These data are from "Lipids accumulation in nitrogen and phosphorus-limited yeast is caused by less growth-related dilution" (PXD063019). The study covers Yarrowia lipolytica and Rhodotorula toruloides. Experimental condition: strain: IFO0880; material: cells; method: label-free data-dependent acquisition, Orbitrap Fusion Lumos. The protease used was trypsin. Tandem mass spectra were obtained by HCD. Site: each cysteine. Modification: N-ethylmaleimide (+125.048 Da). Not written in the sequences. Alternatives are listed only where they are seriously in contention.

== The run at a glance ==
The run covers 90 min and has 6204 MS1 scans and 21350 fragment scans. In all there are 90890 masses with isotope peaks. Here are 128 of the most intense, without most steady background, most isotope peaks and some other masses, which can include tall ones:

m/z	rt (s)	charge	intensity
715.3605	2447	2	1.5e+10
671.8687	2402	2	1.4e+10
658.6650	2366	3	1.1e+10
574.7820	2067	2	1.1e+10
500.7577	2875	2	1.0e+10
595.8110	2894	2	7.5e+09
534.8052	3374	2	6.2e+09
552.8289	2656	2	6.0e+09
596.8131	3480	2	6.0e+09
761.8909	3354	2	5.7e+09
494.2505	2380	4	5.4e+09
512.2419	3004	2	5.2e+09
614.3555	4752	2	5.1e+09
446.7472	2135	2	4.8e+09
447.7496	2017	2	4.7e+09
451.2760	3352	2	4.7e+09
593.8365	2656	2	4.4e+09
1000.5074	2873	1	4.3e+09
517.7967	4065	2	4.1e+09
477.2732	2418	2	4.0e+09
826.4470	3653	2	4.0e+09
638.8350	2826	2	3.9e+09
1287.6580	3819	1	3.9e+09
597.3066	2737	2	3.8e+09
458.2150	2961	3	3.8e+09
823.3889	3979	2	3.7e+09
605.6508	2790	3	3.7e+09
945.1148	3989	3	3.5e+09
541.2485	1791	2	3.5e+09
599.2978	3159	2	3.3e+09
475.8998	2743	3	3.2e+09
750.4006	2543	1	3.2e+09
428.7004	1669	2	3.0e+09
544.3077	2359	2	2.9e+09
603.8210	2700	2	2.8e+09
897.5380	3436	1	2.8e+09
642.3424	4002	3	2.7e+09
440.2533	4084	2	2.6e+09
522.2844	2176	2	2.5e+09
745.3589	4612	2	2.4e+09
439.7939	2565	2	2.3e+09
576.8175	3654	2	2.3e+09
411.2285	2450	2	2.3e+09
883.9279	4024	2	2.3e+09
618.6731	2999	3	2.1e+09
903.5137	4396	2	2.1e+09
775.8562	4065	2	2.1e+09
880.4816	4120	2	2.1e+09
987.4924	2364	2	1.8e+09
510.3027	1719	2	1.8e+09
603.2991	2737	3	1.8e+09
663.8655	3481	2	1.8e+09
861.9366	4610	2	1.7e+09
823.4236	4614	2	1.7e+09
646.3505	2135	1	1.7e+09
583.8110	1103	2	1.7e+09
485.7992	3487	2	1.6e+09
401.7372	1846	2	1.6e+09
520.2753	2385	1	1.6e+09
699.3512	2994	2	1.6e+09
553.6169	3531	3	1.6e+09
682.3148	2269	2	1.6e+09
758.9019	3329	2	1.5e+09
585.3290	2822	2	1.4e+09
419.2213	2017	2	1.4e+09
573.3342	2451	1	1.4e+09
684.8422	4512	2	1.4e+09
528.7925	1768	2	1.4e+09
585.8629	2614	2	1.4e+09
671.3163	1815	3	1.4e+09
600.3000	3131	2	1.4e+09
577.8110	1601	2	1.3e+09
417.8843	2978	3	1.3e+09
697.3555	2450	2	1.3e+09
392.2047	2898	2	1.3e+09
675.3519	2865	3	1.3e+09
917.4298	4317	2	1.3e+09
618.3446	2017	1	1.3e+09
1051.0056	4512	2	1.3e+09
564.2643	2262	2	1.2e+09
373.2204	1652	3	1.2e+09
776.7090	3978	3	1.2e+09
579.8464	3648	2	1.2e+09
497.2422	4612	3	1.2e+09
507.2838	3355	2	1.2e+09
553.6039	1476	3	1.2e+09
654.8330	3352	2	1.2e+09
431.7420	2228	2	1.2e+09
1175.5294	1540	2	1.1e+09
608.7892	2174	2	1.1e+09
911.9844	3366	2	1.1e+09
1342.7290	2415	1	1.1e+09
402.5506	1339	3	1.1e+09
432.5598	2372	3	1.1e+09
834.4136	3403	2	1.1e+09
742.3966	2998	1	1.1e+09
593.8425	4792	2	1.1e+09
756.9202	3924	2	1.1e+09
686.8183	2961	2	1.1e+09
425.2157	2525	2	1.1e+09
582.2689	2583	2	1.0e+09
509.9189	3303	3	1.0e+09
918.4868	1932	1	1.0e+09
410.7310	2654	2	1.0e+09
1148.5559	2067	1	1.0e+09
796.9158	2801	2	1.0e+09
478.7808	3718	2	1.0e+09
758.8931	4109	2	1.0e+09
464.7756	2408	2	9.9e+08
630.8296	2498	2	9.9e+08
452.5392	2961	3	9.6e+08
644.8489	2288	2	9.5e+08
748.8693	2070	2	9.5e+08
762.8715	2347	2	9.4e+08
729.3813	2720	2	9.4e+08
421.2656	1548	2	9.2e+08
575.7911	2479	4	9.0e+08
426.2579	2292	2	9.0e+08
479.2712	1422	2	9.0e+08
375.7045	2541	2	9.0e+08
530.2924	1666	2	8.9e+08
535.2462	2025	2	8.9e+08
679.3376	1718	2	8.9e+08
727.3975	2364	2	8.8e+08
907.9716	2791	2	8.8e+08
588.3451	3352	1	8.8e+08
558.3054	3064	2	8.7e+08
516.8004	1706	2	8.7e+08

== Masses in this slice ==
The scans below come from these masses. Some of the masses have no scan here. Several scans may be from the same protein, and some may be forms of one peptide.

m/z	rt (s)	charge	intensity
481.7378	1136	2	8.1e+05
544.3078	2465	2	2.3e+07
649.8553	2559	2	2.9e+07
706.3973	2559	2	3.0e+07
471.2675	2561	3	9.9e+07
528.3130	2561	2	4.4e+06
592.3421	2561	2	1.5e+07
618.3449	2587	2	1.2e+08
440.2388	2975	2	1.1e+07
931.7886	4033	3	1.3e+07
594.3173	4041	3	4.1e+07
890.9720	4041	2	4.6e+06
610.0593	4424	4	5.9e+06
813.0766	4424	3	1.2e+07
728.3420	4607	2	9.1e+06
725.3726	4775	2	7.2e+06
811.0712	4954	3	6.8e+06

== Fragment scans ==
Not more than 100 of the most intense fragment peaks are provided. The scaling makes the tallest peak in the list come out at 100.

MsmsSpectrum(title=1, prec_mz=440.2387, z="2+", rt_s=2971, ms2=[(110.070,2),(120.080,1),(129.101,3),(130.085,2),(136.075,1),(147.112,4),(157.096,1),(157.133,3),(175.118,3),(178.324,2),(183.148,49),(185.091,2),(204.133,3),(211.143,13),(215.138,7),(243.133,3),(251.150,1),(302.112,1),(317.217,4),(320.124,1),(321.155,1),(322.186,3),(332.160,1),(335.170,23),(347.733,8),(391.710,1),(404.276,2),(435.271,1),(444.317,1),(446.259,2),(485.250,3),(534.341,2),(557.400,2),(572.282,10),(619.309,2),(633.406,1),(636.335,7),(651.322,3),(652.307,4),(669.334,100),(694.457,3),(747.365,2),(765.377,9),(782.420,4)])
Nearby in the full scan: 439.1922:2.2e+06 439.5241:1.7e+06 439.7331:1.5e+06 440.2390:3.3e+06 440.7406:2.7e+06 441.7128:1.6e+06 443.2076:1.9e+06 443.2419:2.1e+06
Top hit: PLPSFYR - 99%
Source protein: Uncharacterized protein (AAT19DRAFT_15463, A0A2T0A7K0)
Fragment matches: {"120.080": "F immonium", "136.075": "Y immonium", "157.096": "internal PS-28", "175.118": "y1", "183.148": "a2", "185.091": "internal PS", "211.143": "b2", "321.155": "y2-17", "332.160": "internal PSF", "335.170": "y5^2", "391.710": "y6^2", "485.250": "y3", "572.282": "y4", "651.322": "y5-18", "652.307": "y5-17", "669.334": "y5", "782.420": "y6"}

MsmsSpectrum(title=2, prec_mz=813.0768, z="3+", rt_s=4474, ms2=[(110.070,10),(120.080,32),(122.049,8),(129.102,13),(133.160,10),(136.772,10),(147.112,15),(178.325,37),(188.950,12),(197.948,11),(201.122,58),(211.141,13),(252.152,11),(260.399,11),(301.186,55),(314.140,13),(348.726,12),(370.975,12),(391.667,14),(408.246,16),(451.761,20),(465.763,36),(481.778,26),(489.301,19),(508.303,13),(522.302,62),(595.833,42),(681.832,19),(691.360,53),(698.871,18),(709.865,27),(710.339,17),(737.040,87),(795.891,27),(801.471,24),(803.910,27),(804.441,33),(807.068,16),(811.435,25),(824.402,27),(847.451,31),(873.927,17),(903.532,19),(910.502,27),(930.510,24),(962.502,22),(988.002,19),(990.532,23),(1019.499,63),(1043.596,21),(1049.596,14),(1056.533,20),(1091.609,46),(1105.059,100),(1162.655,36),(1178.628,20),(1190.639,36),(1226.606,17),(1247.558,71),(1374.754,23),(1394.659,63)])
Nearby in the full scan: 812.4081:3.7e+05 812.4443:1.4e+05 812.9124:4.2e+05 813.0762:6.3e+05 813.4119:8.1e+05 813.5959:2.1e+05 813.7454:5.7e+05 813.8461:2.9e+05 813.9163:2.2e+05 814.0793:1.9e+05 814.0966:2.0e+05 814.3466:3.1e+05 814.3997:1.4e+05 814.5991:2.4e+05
Top hit: DLPHRPTILFCGDGVSDLSAAK - 99%
Source protein: RHTO0S13e00980g1_1 (RHTO0S_13e00980g, A0A061B9Y5)
Fragment matches: {"110.070": "H immonium", "120.080": "F immonium", "129.102": "y1-18", "147.112": "y1", "201.122": "a2", "465.763": "b8^2", "489.301": "y5", "522.302": "b9^2", "595.833": "b10^2", "691.360": "y7", "709.865": "b11^2", "737.040": "y20^3", "795.891": "b13^2", "807.068": "precursor-18^3", "824.402": "b14^2", "847.451": "y9", "873.927": "b15^2", "930.510": "b8", "988.002": "y18^2", "1019.499": "y11", "1043.596": "b9", "1056.533": "y19^2", "1105.059": "y20^2", "1247.558": "y12"}

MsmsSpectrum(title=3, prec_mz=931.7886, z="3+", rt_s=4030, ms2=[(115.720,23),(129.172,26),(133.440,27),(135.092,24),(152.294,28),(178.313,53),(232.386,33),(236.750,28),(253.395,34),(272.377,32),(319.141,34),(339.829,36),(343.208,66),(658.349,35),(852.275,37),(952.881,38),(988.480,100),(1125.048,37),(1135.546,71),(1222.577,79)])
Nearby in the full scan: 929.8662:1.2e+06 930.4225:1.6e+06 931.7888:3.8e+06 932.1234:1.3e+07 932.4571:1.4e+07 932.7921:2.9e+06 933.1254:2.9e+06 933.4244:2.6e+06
Top hit: GPSLISPHPSASPASNASFGSWTVDAPR - 60%
Source protein: BTB domain-containing protein (FGENESH: predicted gene_3.413, A0A0K3CFX3), if the peptide is right
Fragment matches: {"343.208": "y3", "658.349": "y6", "988.480": "y9", "1135.546": "y10", "1222.577": "y11"}

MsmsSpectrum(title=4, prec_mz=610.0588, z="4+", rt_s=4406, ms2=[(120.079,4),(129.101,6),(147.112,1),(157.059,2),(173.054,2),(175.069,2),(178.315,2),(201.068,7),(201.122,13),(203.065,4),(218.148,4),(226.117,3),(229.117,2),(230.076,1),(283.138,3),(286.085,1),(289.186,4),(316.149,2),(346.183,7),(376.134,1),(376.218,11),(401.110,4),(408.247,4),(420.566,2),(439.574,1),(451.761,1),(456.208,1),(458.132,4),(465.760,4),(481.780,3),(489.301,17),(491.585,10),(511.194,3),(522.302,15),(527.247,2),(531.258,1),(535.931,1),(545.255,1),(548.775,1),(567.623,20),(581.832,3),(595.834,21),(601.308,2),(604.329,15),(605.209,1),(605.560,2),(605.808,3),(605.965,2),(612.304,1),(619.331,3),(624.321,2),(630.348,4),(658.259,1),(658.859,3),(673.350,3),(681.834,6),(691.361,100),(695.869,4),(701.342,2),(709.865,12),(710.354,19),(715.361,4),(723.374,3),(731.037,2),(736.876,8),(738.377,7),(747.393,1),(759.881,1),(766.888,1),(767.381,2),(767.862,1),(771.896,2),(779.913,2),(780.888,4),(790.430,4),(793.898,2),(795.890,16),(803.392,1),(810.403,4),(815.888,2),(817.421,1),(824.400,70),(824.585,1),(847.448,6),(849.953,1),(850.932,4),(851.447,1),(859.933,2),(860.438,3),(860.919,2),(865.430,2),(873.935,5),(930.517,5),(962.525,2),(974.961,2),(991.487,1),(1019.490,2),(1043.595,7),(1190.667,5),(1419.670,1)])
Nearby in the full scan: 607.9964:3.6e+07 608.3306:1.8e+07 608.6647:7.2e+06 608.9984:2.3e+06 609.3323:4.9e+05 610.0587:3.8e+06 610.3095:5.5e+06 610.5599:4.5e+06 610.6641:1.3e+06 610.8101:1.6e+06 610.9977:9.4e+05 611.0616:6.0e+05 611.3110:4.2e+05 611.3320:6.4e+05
The same neutral mass as scan 2, at another charge. Shared peaks include that scan's b13^2, b14^2, b15^2, y1, y5, y7, y9 and y11.
Top hit: DLPHRPTILFCGDGVSDLSAAK - 99%
Source protein: RHTO0S13e00980g1_1 (RHTO0S_13e00980g, A0A061B9Y5)
Fragment matches: {"120.079": "F immonium", "129.101": "y1-18", "147.112": "y1", "173.054": "internal GD", "175.069": "internal SD-28", "201.122": "a2", "203.065": "internal SD", "218.148": "y2", "229.117": "b2", "230.076": "internal GDG", "286.085": "internal CG", "289.186": "y3", "316.149": "internal SDL", "346.183": "y7^2", "376.134": "internal FC", "376.218": "y4", "401.110": "internal CGD", "458.132": "internal CGDG", "465.760": "b8^2", "489.301": "y5", "522.302": "b9^2", "595.834": "b10^2", "604.329": "y6", "605.560": "precursor-18^4", "605.808": "precursor-17^4", "619.331": "b5", "673.350": "y7-18", "691.361": "y7", "701.342": "b11-17^2", "709.865": "b11^2", "738.377": "b12^2", "790.430": "y8", "795.890": "b13^2", "815.888": "b14-17^2", "817.421": "b7", "824.400": "b14^2", "847.448": "y9", "873.935": "b15^2", "930.517": "b8", "974.961": "b17^2", "1019.490": "y11", "1043.595": "b9", "1190.667": "b10"}

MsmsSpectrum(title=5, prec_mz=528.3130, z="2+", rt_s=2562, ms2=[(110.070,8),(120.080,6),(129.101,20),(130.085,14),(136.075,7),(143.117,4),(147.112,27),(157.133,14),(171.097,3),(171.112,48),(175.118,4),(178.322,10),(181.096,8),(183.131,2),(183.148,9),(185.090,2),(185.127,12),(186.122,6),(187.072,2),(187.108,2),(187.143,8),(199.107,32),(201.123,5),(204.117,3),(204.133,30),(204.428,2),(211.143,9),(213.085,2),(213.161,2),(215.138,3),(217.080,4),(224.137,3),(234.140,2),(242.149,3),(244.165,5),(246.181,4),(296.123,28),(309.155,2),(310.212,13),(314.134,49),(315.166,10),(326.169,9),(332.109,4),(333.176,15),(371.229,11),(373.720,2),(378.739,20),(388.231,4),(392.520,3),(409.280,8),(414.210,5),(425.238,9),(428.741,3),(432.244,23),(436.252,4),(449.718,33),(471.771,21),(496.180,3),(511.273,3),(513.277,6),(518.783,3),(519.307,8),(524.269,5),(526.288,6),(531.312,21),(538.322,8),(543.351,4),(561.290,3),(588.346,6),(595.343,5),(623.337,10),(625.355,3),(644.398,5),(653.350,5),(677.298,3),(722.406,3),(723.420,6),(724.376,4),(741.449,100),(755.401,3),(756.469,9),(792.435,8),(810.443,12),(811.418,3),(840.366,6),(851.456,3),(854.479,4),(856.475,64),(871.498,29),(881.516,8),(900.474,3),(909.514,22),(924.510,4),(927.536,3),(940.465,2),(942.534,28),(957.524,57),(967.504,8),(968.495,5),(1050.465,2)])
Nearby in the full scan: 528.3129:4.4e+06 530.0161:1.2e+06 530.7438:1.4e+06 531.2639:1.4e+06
Top hit: IADGRPLSVK - 99%
Source protein: FGENESH: predicted gene_9.175 protein (FGENESH: predicted gene_9.175, A0A0K3CJ51)
Fragment matches: {"129.101": "y1-18", "130.085": "y1-17", "147.112": "y1", "157.133": "a2", "185.127": "b2", "246.181": "y2", "378.739": "y7^2", "436.252": "y8^2", "471.771": "y9^2", "513.277": "b5", "519.307": "precursor-18^2", "543.351": "y5", "723.420": "b7", "756.469": "y7", "792.435": "b8-18", "810.443": "b8", "854.479": "y8-17", "871.498": "y8", "881.516": "a9", "909.514": "b9", "942.534": "y9"}

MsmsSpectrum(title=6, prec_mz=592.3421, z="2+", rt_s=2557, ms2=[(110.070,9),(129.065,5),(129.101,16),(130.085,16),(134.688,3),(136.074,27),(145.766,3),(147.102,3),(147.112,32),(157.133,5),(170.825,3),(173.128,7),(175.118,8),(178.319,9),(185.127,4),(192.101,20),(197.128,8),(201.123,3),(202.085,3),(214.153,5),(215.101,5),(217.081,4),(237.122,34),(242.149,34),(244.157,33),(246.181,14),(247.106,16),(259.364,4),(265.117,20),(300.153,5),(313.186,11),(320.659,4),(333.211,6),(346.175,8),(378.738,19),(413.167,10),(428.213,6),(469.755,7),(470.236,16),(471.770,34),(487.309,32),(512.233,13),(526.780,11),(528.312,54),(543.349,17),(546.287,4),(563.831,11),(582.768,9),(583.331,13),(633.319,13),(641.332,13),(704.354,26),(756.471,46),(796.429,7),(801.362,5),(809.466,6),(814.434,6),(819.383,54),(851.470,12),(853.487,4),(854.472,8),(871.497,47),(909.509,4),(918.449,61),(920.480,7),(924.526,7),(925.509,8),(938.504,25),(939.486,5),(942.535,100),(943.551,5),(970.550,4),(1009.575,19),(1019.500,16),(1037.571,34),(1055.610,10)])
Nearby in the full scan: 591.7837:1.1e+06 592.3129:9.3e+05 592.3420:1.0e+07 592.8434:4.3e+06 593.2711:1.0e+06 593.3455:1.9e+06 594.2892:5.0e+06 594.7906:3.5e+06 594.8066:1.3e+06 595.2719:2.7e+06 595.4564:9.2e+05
Against scan 5, the neutral mass is about 128.06 Da heavier. The two peak together, so the shorter may have broken off the longer in the ion source. Shared peaks include that scan's y1, y2, y5, y7, y7^2, y8, y9 and y9^2. Shifted by that mass: scan 5's b2 to 313.186 (b4 here), b5 to 641.332 (b7 here), b7 to 851.470 (b9 here), b8 to 938.504 (b10 here), b9 to 1037.571 (b11 here).
Top hit: GAIADGRPLSVK - 99%
Source protein: FGENESH: predicted gene_9.175 protein (FGENESH: predicted gene_9.175, A0A0K3CJ51)
Fragment matches: {"129.065": "b2", "129.101": "y1-18", "130.085": "y1-17", "147.112": "y1", "157.133": "internal AI-28", "173.128": "internal LS-28", "185.127": "internal AI", "201.123": "internal LS", "214.153": "a3", "242.149": "b3", "246.181": "y2", "300.153": "internal IAD", "313.186": "b4", "333.211": "y3", "378.738": "y7^2", "428.213": "b5", "469.755": "b10^2", "471.770": "y9^2", "528.312": "y10^2", "543.349": "y5", "563.831": "y11^2", "583.331": "precursor-18^2", "641.332": "b7", "756.471": "y7", "851.470": "b9", "853.487": "y8-18", "854.472": "y8-17", "871.497": "y8", "924.526": "y9-18", "925.509": "y9-17", "938.504": "b10", "942.535": "y9", "1009.575": "a11", "1037.571": "b11", "1055.610": "y10"}

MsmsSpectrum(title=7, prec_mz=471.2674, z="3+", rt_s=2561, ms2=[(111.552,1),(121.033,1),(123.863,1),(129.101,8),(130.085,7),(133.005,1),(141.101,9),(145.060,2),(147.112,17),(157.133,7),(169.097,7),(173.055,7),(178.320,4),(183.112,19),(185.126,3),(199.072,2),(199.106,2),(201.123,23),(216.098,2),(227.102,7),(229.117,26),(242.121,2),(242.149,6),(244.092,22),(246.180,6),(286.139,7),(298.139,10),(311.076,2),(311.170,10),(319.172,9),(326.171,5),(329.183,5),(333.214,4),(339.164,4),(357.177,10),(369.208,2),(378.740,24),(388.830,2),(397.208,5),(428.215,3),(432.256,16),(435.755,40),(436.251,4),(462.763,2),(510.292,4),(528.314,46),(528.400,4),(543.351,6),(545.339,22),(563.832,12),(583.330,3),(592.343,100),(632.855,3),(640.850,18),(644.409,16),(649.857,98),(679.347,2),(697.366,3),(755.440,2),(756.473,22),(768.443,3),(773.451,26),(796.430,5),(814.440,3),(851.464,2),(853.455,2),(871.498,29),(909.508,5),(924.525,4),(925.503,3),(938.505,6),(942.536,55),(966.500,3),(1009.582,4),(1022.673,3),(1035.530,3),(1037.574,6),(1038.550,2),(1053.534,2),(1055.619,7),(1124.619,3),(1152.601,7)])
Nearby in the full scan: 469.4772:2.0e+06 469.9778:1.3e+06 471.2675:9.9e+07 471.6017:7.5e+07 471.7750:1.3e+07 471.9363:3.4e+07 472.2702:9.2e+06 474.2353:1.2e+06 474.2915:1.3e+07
Against scan 6, the neutral mass is about 228.11 Da heavier. The two peak together, so the shorter may have broken off the longer in the ion source. The peaks in common include that scan's y5, y7, y7^2, y8, y9, y10, y10^2 and y11^2. Shifted by that mass: scan 6's b2 to 357.177 (b4 here).
Top hit: LDGAIADGRPLSVK - 99%
Source protein: FGENESH: predicted gene_9.175 protein (FGENESH: predicted gene_9.175, A0A0K3CJ51)
Fragment matches: {"129.101": "y1-18", "130.085": "y1-17", "145.060": "internal DG-28", "147.112": "y1", "173.055": "internal DG", "201.123": "a2", "229.117": "b2", "242.149": "internal GAI", "244.092": "internal DGA", "246.180": "y2", "286.139": "b3", "329.183": "a4", "333.214": "y3", "339.164": "b4-18", "357.177": "b4", "378.740": "y7^2", "436.251": "y8^2", "462.763": "y9-18^2", "528.314": "y10^2", "543.351": "y5", "563.832": "y11^2", "592.343": "y12^2", "640.850": "y13-18^2", "649.857": "y13^2", "756.473": "y7", "871.498": "y8", "924.525": "y9-18", "925.503": "y9-17", "938.505": "a10", "942.536": "y9", "966.500": "b10", "1055.619": "y10"}
Likely interfering peptide: APEVLLGSR (2+), giving b2 169.097, b3 298.139, y3 319.172, b4 397.208, y4 432.256, b5 510.292, y5 545.339, y6 644.409, y7 773.451

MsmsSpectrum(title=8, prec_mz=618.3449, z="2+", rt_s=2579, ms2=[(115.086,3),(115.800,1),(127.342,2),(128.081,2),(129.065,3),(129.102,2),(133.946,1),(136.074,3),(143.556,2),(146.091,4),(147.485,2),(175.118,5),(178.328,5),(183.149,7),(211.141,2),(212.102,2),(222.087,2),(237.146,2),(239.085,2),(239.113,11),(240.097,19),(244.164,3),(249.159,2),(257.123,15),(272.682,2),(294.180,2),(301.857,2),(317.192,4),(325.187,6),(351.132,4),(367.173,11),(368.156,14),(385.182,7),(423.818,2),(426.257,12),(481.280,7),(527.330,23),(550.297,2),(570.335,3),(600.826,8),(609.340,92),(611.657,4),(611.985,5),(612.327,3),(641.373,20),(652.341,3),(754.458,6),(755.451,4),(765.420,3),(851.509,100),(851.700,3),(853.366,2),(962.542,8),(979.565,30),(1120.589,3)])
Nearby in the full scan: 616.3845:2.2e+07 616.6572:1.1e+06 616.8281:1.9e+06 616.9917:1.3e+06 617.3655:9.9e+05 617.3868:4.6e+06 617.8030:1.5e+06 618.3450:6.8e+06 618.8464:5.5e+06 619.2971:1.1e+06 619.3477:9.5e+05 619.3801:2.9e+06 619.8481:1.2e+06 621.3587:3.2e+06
Top hit: QQQPINPLAAR - 99%
Source protein: FGENESH: predicted gene_9.175 protein (FGENESH: predicted gene_9.175, A0A0K3CJ51)
Fragment matches: {"175.118": "y1", "183.149": "internal PI-28", "211.141": "internal PI", "212.102": "internal NP", "239.113": "b2-18", "240.097": "b2-17", "257.123": "b2", "317.192": "y3", "325.187": "internal PIN", "367.173": "b3-18", "368.156": "b3-17", "385.182": "b3", "426.257": "y8^2", "527.330": "y5", "609.340": "precursor-18^2", "641.373": "y6", "754.458": "y7", "851.509": "y8", "962.542": "y9-17", "979.565": "y9"}

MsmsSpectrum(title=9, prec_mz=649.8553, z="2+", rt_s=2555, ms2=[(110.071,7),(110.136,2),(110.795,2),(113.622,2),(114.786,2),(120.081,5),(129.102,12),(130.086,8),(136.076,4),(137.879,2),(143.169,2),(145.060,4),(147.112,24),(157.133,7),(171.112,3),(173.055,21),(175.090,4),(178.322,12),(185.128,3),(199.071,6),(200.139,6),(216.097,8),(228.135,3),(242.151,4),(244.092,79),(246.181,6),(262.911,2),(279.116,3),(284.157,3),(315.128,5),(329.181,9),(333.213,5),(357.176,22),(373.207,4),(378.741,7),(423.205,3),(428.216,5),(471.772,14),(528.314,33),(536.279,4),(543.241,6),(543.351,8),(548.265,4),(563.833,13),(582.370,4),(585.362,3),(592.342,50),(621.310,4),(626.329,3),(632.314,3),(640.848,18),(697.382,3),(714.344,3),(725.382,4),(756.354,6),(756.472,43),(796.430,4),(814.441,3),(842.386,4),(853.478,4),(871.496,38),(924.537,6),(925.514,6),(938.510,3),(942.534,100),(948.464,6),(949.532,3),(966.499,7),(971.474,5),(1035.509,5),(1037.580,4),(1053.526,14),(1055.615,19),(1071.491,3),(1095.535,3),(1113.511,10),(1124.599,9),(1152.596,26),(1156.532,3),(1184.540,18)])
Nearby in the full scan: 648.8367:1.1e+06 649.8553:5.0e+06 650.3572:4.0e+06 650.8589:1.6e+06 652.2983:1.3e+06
Relative to scan 7, this peptide measures about 113.08 Da lighter. The two peak together, so the shorter may have broken off the longer in the ion source. The peaks in common include scan 7's y7, y7^2, y8, y9, y10, y10^2, y11^2 and y12^2. Shifted by that mass: scan 7's b3 to 173.055 (b2 here), b4 to 244.092 (b3 here).
Top hit: DGAIADGRPLSVK - 99%
Source protein: FGENESH: predicted gene_9.175 protein (FGENESH: predicted gene_9.175, A0A0K3CJ51)
Fragment matches: {"129.102": "y1-18", "130.086": "y1-17", "145.060": "a2", "147.112": "y1", "157.133": "internal AI-28", "173.055": "b2", "185.128": "internal AI", "216.097": "a3", "242.151": "internal GAI", "244.092": "b3", "246.181": "y2", "329.181": "a4", "333.213": "y3", "357.176": "b4", "378.741": "y7^2", "428.216": "b5", "471.772": "y9^2", "528.314": "y10^2", "543.241": "b6", "543.351": "y5", "563.833": "y11^2", "592.342": "y12^2", "640.848": "precursor-18^2", "756.354": "b8", "756.472": "y7", "853.478": "y8-18", "871.496": "y8", "924.537": "y9-18", "925.514": "y9-17", "938.510": "a10", "942.534": "y9", "966.499": "b10", "1035.509": "b11-18", "1053.526": "b11", "1055.615": "y10", "1124.599": "a12", "1152.596": "b12"}

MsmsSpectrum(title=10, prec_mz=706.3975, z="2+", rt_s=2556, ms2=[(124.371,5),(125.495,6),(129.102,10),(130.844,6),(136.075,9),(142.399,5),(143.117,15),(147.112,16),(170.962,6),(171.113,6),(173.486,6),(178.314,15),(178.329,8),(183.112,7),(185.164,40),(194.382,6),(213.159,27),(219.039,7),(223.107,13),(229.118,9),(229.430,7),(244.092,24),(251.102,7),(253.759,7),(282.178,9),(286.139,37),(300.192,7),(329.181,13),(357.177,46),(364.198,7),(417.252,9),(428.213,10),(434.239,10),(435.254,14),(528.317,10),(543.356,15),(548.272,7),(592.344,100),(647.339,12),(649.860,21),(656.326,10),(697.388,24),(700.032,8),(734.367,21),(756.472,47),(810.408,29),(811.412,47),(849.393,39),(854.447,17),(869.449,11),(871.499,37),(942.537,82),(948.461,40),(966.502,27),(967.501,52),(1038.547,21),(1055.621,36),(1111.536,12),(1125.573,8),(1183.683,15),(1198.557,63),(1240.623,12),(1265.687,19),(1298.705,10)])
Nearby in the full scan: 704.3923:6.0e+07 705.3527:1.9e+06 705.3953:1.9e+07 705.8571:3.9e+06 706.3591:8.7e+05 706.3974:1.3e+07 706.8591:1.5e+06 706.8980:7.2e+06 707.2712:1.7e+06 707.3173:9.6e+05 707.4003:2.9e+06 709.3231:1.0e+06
Same neutral mass as scan 7, at another charge and at about the same time. Shared peaks include that scan's y5, y7, y8, y9, y10, y10^2, y12^2 and y13^2.
Top hit: LDGAIADGRPLSVK - 99%
Source protein: FGENESH: predicted gene_9.175 protein (FGENESH: predicted gene_9.175, A0A0K3CJ51)
Fragment matches: {"129.102": "y1-18", "147.112": "y1", "229.118": "b2", "244.092": "internal DGA", "286.139": "b3", "300.192": "internal LSV", "329.181": "a4", "357.177": "b4", "528.317": "y10^2", "543.356": "y5", "592.344": "y12^2", "649.860": "y13^2", "656.326": "b7", "697.388": "precursor-18^2", "756.472": "y7", "869.449": "b9", "871.499": "y8", "942.537": "y9", "966.502": "b10", "1055.621": "y10", "1183.683": "y12", "1265.687": "b13", "1298.705": "y13"}

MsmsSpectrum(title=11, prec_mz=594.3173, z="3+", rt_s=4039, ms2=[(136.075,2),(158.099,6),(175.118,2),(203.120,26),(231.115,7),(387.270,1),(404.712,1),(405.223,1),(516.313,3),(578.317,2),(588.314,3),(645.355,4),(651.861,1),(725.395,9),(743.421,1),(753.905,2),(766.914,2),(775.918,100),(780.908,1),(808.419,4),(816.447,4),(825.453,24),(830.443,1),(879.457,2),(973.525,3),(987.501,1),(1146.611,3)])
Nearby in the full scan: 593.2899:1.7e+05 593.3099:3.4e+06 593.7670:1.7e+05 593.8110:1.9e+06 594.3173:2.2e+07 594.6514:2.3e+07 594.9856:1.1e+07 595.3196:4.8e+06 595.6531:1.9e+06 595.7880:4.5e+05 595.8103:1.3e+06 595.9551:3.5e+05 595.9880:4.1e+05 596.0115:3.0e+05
Top hit: MVTFRPGLAYEEVIR - 99%
Source protein: Kynurenine 3-monooxygenase (FGENESH: predicted gene_1.803, A0A0K3C8J6)
Fragment matches: {"136.075": "Y immonium", "175.118": "y1", "203.120": "a2", "231.115": "b2", "387.270": "y3", "404.712": "y6^2", "405.223": "internal TFR", "516.313": "y4", "588.314": "precursor-18^3", "645.355": "y5", "651.861": "y11^2", "725.395": "y12^2", "766.914": "y13-18^2", "775.918": "y13^2", "808.419": "y6", "816.447": "y14-18^2", "825.453": "y14^2", "879.457": "y7", "973.525": "b9", "1146.611": "y10"}

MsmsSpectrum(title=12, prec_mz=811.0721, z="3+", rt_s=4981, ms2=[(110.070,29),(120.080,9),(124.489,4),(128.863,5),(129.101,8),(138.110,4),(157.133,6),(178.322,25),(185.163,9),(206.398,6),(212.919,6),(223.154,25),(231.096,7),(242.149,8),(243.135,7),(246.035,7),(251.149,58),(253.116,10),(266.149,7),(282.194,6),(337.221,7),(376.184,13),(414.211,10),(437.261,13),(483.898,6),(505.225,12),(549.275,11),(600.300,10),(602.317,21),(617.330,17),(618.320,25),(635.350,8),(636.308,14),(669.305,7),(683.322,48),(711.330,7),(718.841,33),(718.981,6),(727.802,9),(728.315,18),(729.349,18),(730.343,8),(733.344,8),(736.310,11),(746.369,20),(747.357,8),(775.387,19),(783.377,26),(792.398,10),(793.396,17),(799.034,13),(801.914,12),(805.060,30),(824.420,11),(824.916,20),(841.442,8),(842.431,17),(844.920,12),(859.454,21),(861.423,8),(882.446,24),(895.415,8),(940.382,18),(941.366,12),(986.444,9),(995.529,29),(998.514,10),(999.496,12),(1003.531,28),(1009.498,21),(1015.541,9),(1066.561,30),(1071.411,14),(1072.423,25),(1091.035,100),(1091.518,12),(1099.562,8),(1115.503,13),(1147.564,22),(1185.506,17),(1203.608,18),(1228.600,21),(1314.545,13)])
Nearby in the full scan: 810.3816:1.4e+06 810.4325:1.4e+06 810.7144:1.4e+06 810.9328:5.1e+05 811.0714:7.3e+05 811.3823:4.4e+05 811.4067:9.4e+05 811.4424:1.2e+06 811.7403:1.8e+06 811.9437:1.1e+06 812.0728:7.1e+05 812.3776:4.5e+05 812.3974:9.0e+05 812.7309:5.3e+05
Top hit: not identified

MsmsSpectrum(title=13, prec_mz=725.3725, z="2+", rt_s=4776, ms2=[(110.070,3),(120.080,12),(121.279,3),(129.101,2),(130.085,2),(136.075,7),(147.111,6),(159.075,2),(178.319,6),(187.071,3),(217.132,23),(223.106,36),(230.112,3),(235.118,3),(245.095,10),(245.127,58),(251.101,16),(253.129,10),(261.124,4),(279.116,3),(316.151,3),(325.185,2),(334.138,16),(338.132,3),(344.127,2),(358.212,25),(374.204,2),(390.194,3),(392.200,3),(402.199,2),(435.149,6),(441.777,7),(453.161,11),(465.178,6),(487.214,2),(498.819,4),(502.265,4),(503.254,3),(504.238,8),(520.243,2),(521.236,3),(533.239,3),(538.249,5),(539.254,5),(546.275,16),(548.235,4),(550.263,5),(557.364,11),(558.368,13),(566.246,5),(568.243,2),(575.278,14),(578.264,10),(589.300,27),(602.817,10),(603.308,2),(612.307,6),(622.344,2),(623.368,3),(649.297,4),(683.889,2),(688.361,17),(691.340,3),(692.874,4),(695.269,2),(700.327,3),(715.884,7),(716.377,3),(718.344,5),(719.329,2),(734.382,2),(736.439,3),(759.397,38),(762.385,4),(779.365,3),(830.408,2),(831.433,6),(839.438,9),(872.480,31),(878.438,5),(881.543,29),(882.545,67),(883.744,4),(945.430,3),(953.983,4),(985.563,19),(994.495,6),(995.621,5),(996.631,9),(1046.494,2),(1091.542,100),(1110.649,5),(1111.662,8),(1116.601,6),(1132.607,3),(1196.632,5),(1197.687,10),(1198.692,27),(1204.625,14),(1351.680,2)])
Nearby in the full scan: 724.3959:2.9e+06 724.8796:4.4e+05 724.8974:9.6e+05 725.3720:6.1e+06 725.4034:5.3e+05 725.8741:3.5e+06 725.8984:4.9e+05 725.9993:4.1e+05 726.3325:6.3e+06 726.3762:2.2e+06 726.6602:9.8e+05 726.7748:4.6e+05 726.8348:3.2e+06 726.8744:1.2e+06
Top hit: GEFMLIALANQDK - 99%
Source protein: Kynurenine 3-monooxygenase (FGENESH: predicted gene_1.803, A0A0K3C8J6)
Fragment matches: {"120.080": "F immonium", "129.101": "y1-18", "130.085": "y1-17", "147.111": "y1", "159.075": "a2", "187.071": "b2", "334.138": "b3", "358.212": "internal MLI", "390.194": "y3", "392.200": "internal FML", "465.178": "b4", "487.214": "y4-17", "504.238": "y4", "550.263": "a5", "575.278": "y5", "578.264": "b5", "688.361": "y6", "691.340": "b6", "716.377": "precursor-18^2", "759.397": "y7", "762.385": "b7", "872.480": "y8", "985.563": "y9", "1116.601": "y10"}

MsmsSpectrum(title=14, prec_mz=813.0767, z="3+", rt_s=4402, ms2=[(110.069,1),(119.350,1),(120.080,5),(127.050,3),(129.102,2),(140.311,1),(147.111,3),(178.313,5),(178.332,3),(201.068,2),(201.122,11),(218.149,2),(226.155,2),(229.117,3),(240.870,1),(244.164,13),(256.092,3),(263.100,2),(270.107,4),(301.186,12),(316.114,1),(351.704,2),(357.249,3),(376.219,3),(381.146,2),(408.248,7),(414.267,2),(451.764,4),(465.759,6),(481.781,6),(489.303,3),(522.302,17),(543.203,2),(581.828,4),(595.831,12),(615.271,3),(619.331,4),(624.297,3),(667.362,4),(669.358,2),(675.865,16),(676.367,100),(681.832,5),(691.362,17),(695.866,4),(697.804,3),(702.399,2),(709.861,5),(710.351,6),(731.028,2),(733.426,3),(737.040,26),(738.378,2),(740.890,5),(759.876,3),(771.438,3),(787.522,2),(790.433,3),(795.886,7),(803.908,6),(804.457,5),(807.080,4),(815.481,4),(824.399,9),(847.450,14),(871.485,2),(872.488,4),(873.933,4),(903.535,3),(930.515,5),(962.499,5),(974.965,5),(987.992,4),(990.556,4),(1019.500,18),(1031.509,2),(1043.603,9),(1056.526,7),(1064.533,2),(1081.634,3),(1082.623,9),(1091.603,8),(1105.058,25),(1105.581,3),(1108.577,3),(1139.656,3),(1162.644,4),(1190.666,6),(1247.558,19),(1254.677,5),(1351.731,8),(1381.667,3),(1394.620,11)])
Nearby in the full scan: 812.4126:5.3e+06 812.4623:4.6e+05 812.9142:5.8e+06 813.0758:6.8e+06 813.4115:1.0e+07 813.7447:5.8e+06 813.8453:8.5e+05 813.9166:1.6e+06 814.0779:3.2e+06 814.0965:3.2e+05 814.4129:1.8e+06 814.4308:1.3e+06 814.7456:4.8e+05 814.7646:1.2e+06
Same precursor as scan 2. Shared peaks include that scan's y7, y9, y11, y12, y18^2, y19^2, y20^2 and y20^3.
Top hit: DLPHRPTILFCGDGVSDLSAAK - 99%
Source protein: RHTO0S13e00980g1_1 (RHTO0S_13e00980g, A0A061B9Y5)
Fragment matches: {"110.069": "H immonium", "120.080": "F immonium", "129.102": "y1-18", "147.111": "y1", "201.122": "a2", "218.149": "y2", "229.117": "b2", "376.219": "y4", "465.759": "b8^2", "489.303": "y5", "522.302": "b9^2", "595.831": "b10^2", "615.271": "y12-18^2", "619.331": "b5", "691.362": "y7", "697.804": "y13^2", "702.399": "internal PHRPTI", "709.861": "b11^2", "737.040": "y20^3", "738.378": "b12^2", "790.433": "y8", "795.886": "b13^2", "807.080": "precursor-18^3", "824.399": "b14^2", "847.450": "y9", "873.933": "b15^2", "930.515": "b8", "974.965": "b17^2", "987.992": "y18^2", "1019.500": "y11", "1031.509": "b18^2", "1043.603": "b9", "1056.526": "y19^2", "1105.058": "y20^2", "1190.666": "b10", "1247.558": "y12", "1394.620": "y13"}
Likely interfering peptide: FDEAATSVAATFLPGK (2+), giving b2 263.100, y3 301.186, y4 414.267, y7 733.426, y8 804.457, y10 990.556, y11 1091.603, y12 1162.644

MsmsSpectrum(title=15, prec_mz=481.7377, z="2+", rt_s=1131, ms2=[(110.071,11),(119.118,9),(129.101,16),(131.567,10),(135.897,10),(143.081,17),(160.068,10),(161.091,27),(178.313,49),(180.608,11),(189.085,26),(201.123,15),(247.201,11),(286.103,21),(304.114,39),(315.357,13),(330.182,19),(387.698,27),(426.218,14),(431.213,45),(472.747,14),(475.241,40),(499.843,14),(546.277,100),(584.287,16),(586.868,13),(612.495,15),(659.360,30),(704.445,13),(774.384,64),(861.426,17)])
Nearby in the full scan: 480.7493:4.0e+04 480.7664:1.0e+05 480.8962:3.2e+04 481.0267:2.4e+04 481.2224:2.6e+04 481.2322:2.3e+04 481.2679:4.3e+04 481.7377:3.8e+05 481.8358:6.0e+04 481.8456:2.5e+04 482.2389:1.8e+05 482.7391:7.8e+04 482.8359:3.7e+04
Top hit: TSDIAHYR - 99%
Source protein: protein O-GlcNAc transferase (FGENESH: predicted gene_9.446, A0A0K3CHU9)
Fragment matches: {"110.071": "H immonium", "161.091": "a2", "189.085": "b2", "286.103": "b3-18", "304.114": "b3", "330.182": "y5^2", "387.698": "y6^2", "431.213": "y7^2", "475.241": "y3", "546.277": "y4", "659.360": "y5", "774.384": "y6", "861.426": "y7"}

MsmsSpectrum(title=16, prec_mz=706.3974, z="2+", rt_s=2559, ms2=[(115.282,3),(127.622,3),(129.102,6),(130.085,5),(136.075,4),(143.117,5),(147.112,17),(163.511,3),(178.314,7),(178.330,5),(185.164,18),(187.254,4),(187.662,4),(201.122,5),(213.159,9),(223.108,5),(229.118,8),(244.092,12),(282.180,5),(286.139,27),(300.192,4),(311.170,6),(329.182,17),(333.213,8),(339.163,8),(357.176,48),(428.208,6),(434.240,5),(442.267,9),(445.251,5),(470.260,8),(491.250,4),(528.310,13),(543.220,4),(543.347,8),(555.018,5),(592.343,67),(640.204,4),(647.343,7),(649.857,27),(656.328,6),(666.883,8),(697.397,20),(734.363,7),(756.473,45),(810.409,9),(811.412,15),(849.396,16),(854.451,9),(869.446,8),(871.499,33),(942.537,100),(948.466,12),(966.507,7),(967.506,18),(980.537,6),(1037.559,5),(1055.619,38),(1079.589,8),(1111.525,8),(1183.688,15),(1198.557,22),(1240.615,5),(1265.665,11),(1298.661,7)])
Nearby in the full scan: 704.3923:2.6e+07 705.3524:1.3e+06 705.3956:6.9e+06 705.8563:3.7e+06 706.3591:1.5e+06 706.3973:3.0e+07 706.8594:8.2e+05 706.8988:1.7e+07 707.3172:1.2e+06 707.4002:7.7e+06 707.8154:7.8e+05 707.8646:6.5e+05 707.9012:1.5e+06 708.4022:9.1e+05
Same neutral mass as scan 7, in a different charge state and at about the same time. The peaks in common include that scan's y5, y7, y8, y9, y10, y10^2, y12^2 and y13^2.
Top hit: LDGAIADGRPLSVK - 99%
Source protein: FGENESH: predicted gene_9.175 protein (FGENESH: predicted gene_9.175, A0A0K3CJ51)
Fragment matches: {"129.102": "y1-18", "130.085": "y1-17", "147.112": "y1", "201.122": "a2", "229.118": "b2", "244.092": "internal DGA", "282.180": "internal LSV-18", "286.139": "b3", "300.192": "internal LSV", "329.182": "a4", "333.213": "y3", "339.163": "b4-18", "357.176": "b4", "442.267": "a5", "470.260": "b5", "528.310": "y10^2", "543.347": "y5", "592.343": "y12^2", "649.857": "y13^2", "656.328": "b7", "697.397": "precursor-18^2", "756.473": "y7", "869.446": "b9", "871.499": "y8", "942.537": "y9", "966.507": "b10", "1055.619": "y10", "1079.589": "b11", "1183.688": "y12", "1265.665": "b13"}

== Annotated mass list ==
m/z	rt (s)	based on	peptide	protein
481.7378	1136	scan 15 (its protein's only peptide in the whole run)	TSDIAHYR	protein O-GlcNAc transferase (A0A0K3CHU9) (rests on one peptide)
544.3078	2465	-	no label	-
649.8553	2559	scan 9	DGAIADGRPLSVK	FGENESH: predicted gene_9.175 protein (A0A0K3CJ51)
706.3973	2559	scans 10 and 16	LDGAIADGRPLSVK	FGENESH: predicted gene_9.175 protein (A0A0K3CJ51)
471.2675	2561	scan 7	LDGAIADGRPLSVK	FGENESH: predicted gene_9.175 protein (A0A0K3CJ51)
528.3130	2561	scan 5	IADGRPLSVK	FGENESH: predicted gene_9.175 protein (A0A0K3CJ51)
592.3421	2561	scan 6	GAIADGRPLSVK	FGENESH: predicted gene_9.175 protein (A0A0K3CJ51)
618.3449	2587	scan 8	QQQPINPLAAR	FGENESH: predicted gene_9.175 protein (A0A0K3CJ51)
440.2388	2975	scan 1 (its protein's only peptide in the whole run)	PLPSFYR	Uncharacterized protein (A0A2T0A7K0) (rests on one peptide)
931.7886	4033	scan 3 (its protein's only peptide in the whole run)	GPSLISPHPSASPASNASFGSWTVDAPR (uncertain)	BTB domain-containing protein (A0A0K3CFX3), if the peptide is right (rests on one peptide)
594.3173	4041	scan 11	MVTFRPGLAYEEVIR	Kynurenine 3-monooxygenase (A0A0K3C8J6)
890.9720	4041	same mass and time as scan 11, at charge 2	MVTFRPGLAYEEVIR	Kynurenine 3-monooxygenase (A0A0K3C8J6)
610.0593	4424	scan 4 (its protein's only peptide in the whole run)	DLPHRPTILFCGDGVSDLSAAK	RHTO0S13e00980g1_1 (A0A061B9Y5) (rests on one peptide)
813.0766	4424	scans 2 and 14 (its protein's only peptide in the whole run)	DLPHRPTILFCGDGVSDLSAAK	RHTO0S13e00980g1_1 (A0A061B9Y5) (rests on one peptide)
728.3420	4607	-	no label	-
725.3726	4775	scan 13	GEFMLIALANQDK	Kynurenine 3-monooxygenase (A0A0K3C8J6)
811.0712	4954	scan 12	no label	-

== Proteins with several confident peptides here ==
- Scans 5, 6, 7, 8, 9, 10 and 16: 5 peptides of FGENESH: predicted gene_9.175 protein (FGENESH: predicted gene_9.175, A0A0K3CJ51). These scans cover residues 227-240 and 369-379 of its 571 residues.
- Scans 11 and 13: 2 peptides of Kynurenine 3-monooxygenase (FGENESH: predicted gene_1.803, A0A0K3C8J6). These scans cover residues 245-257 and 484-498 of its 540 residues.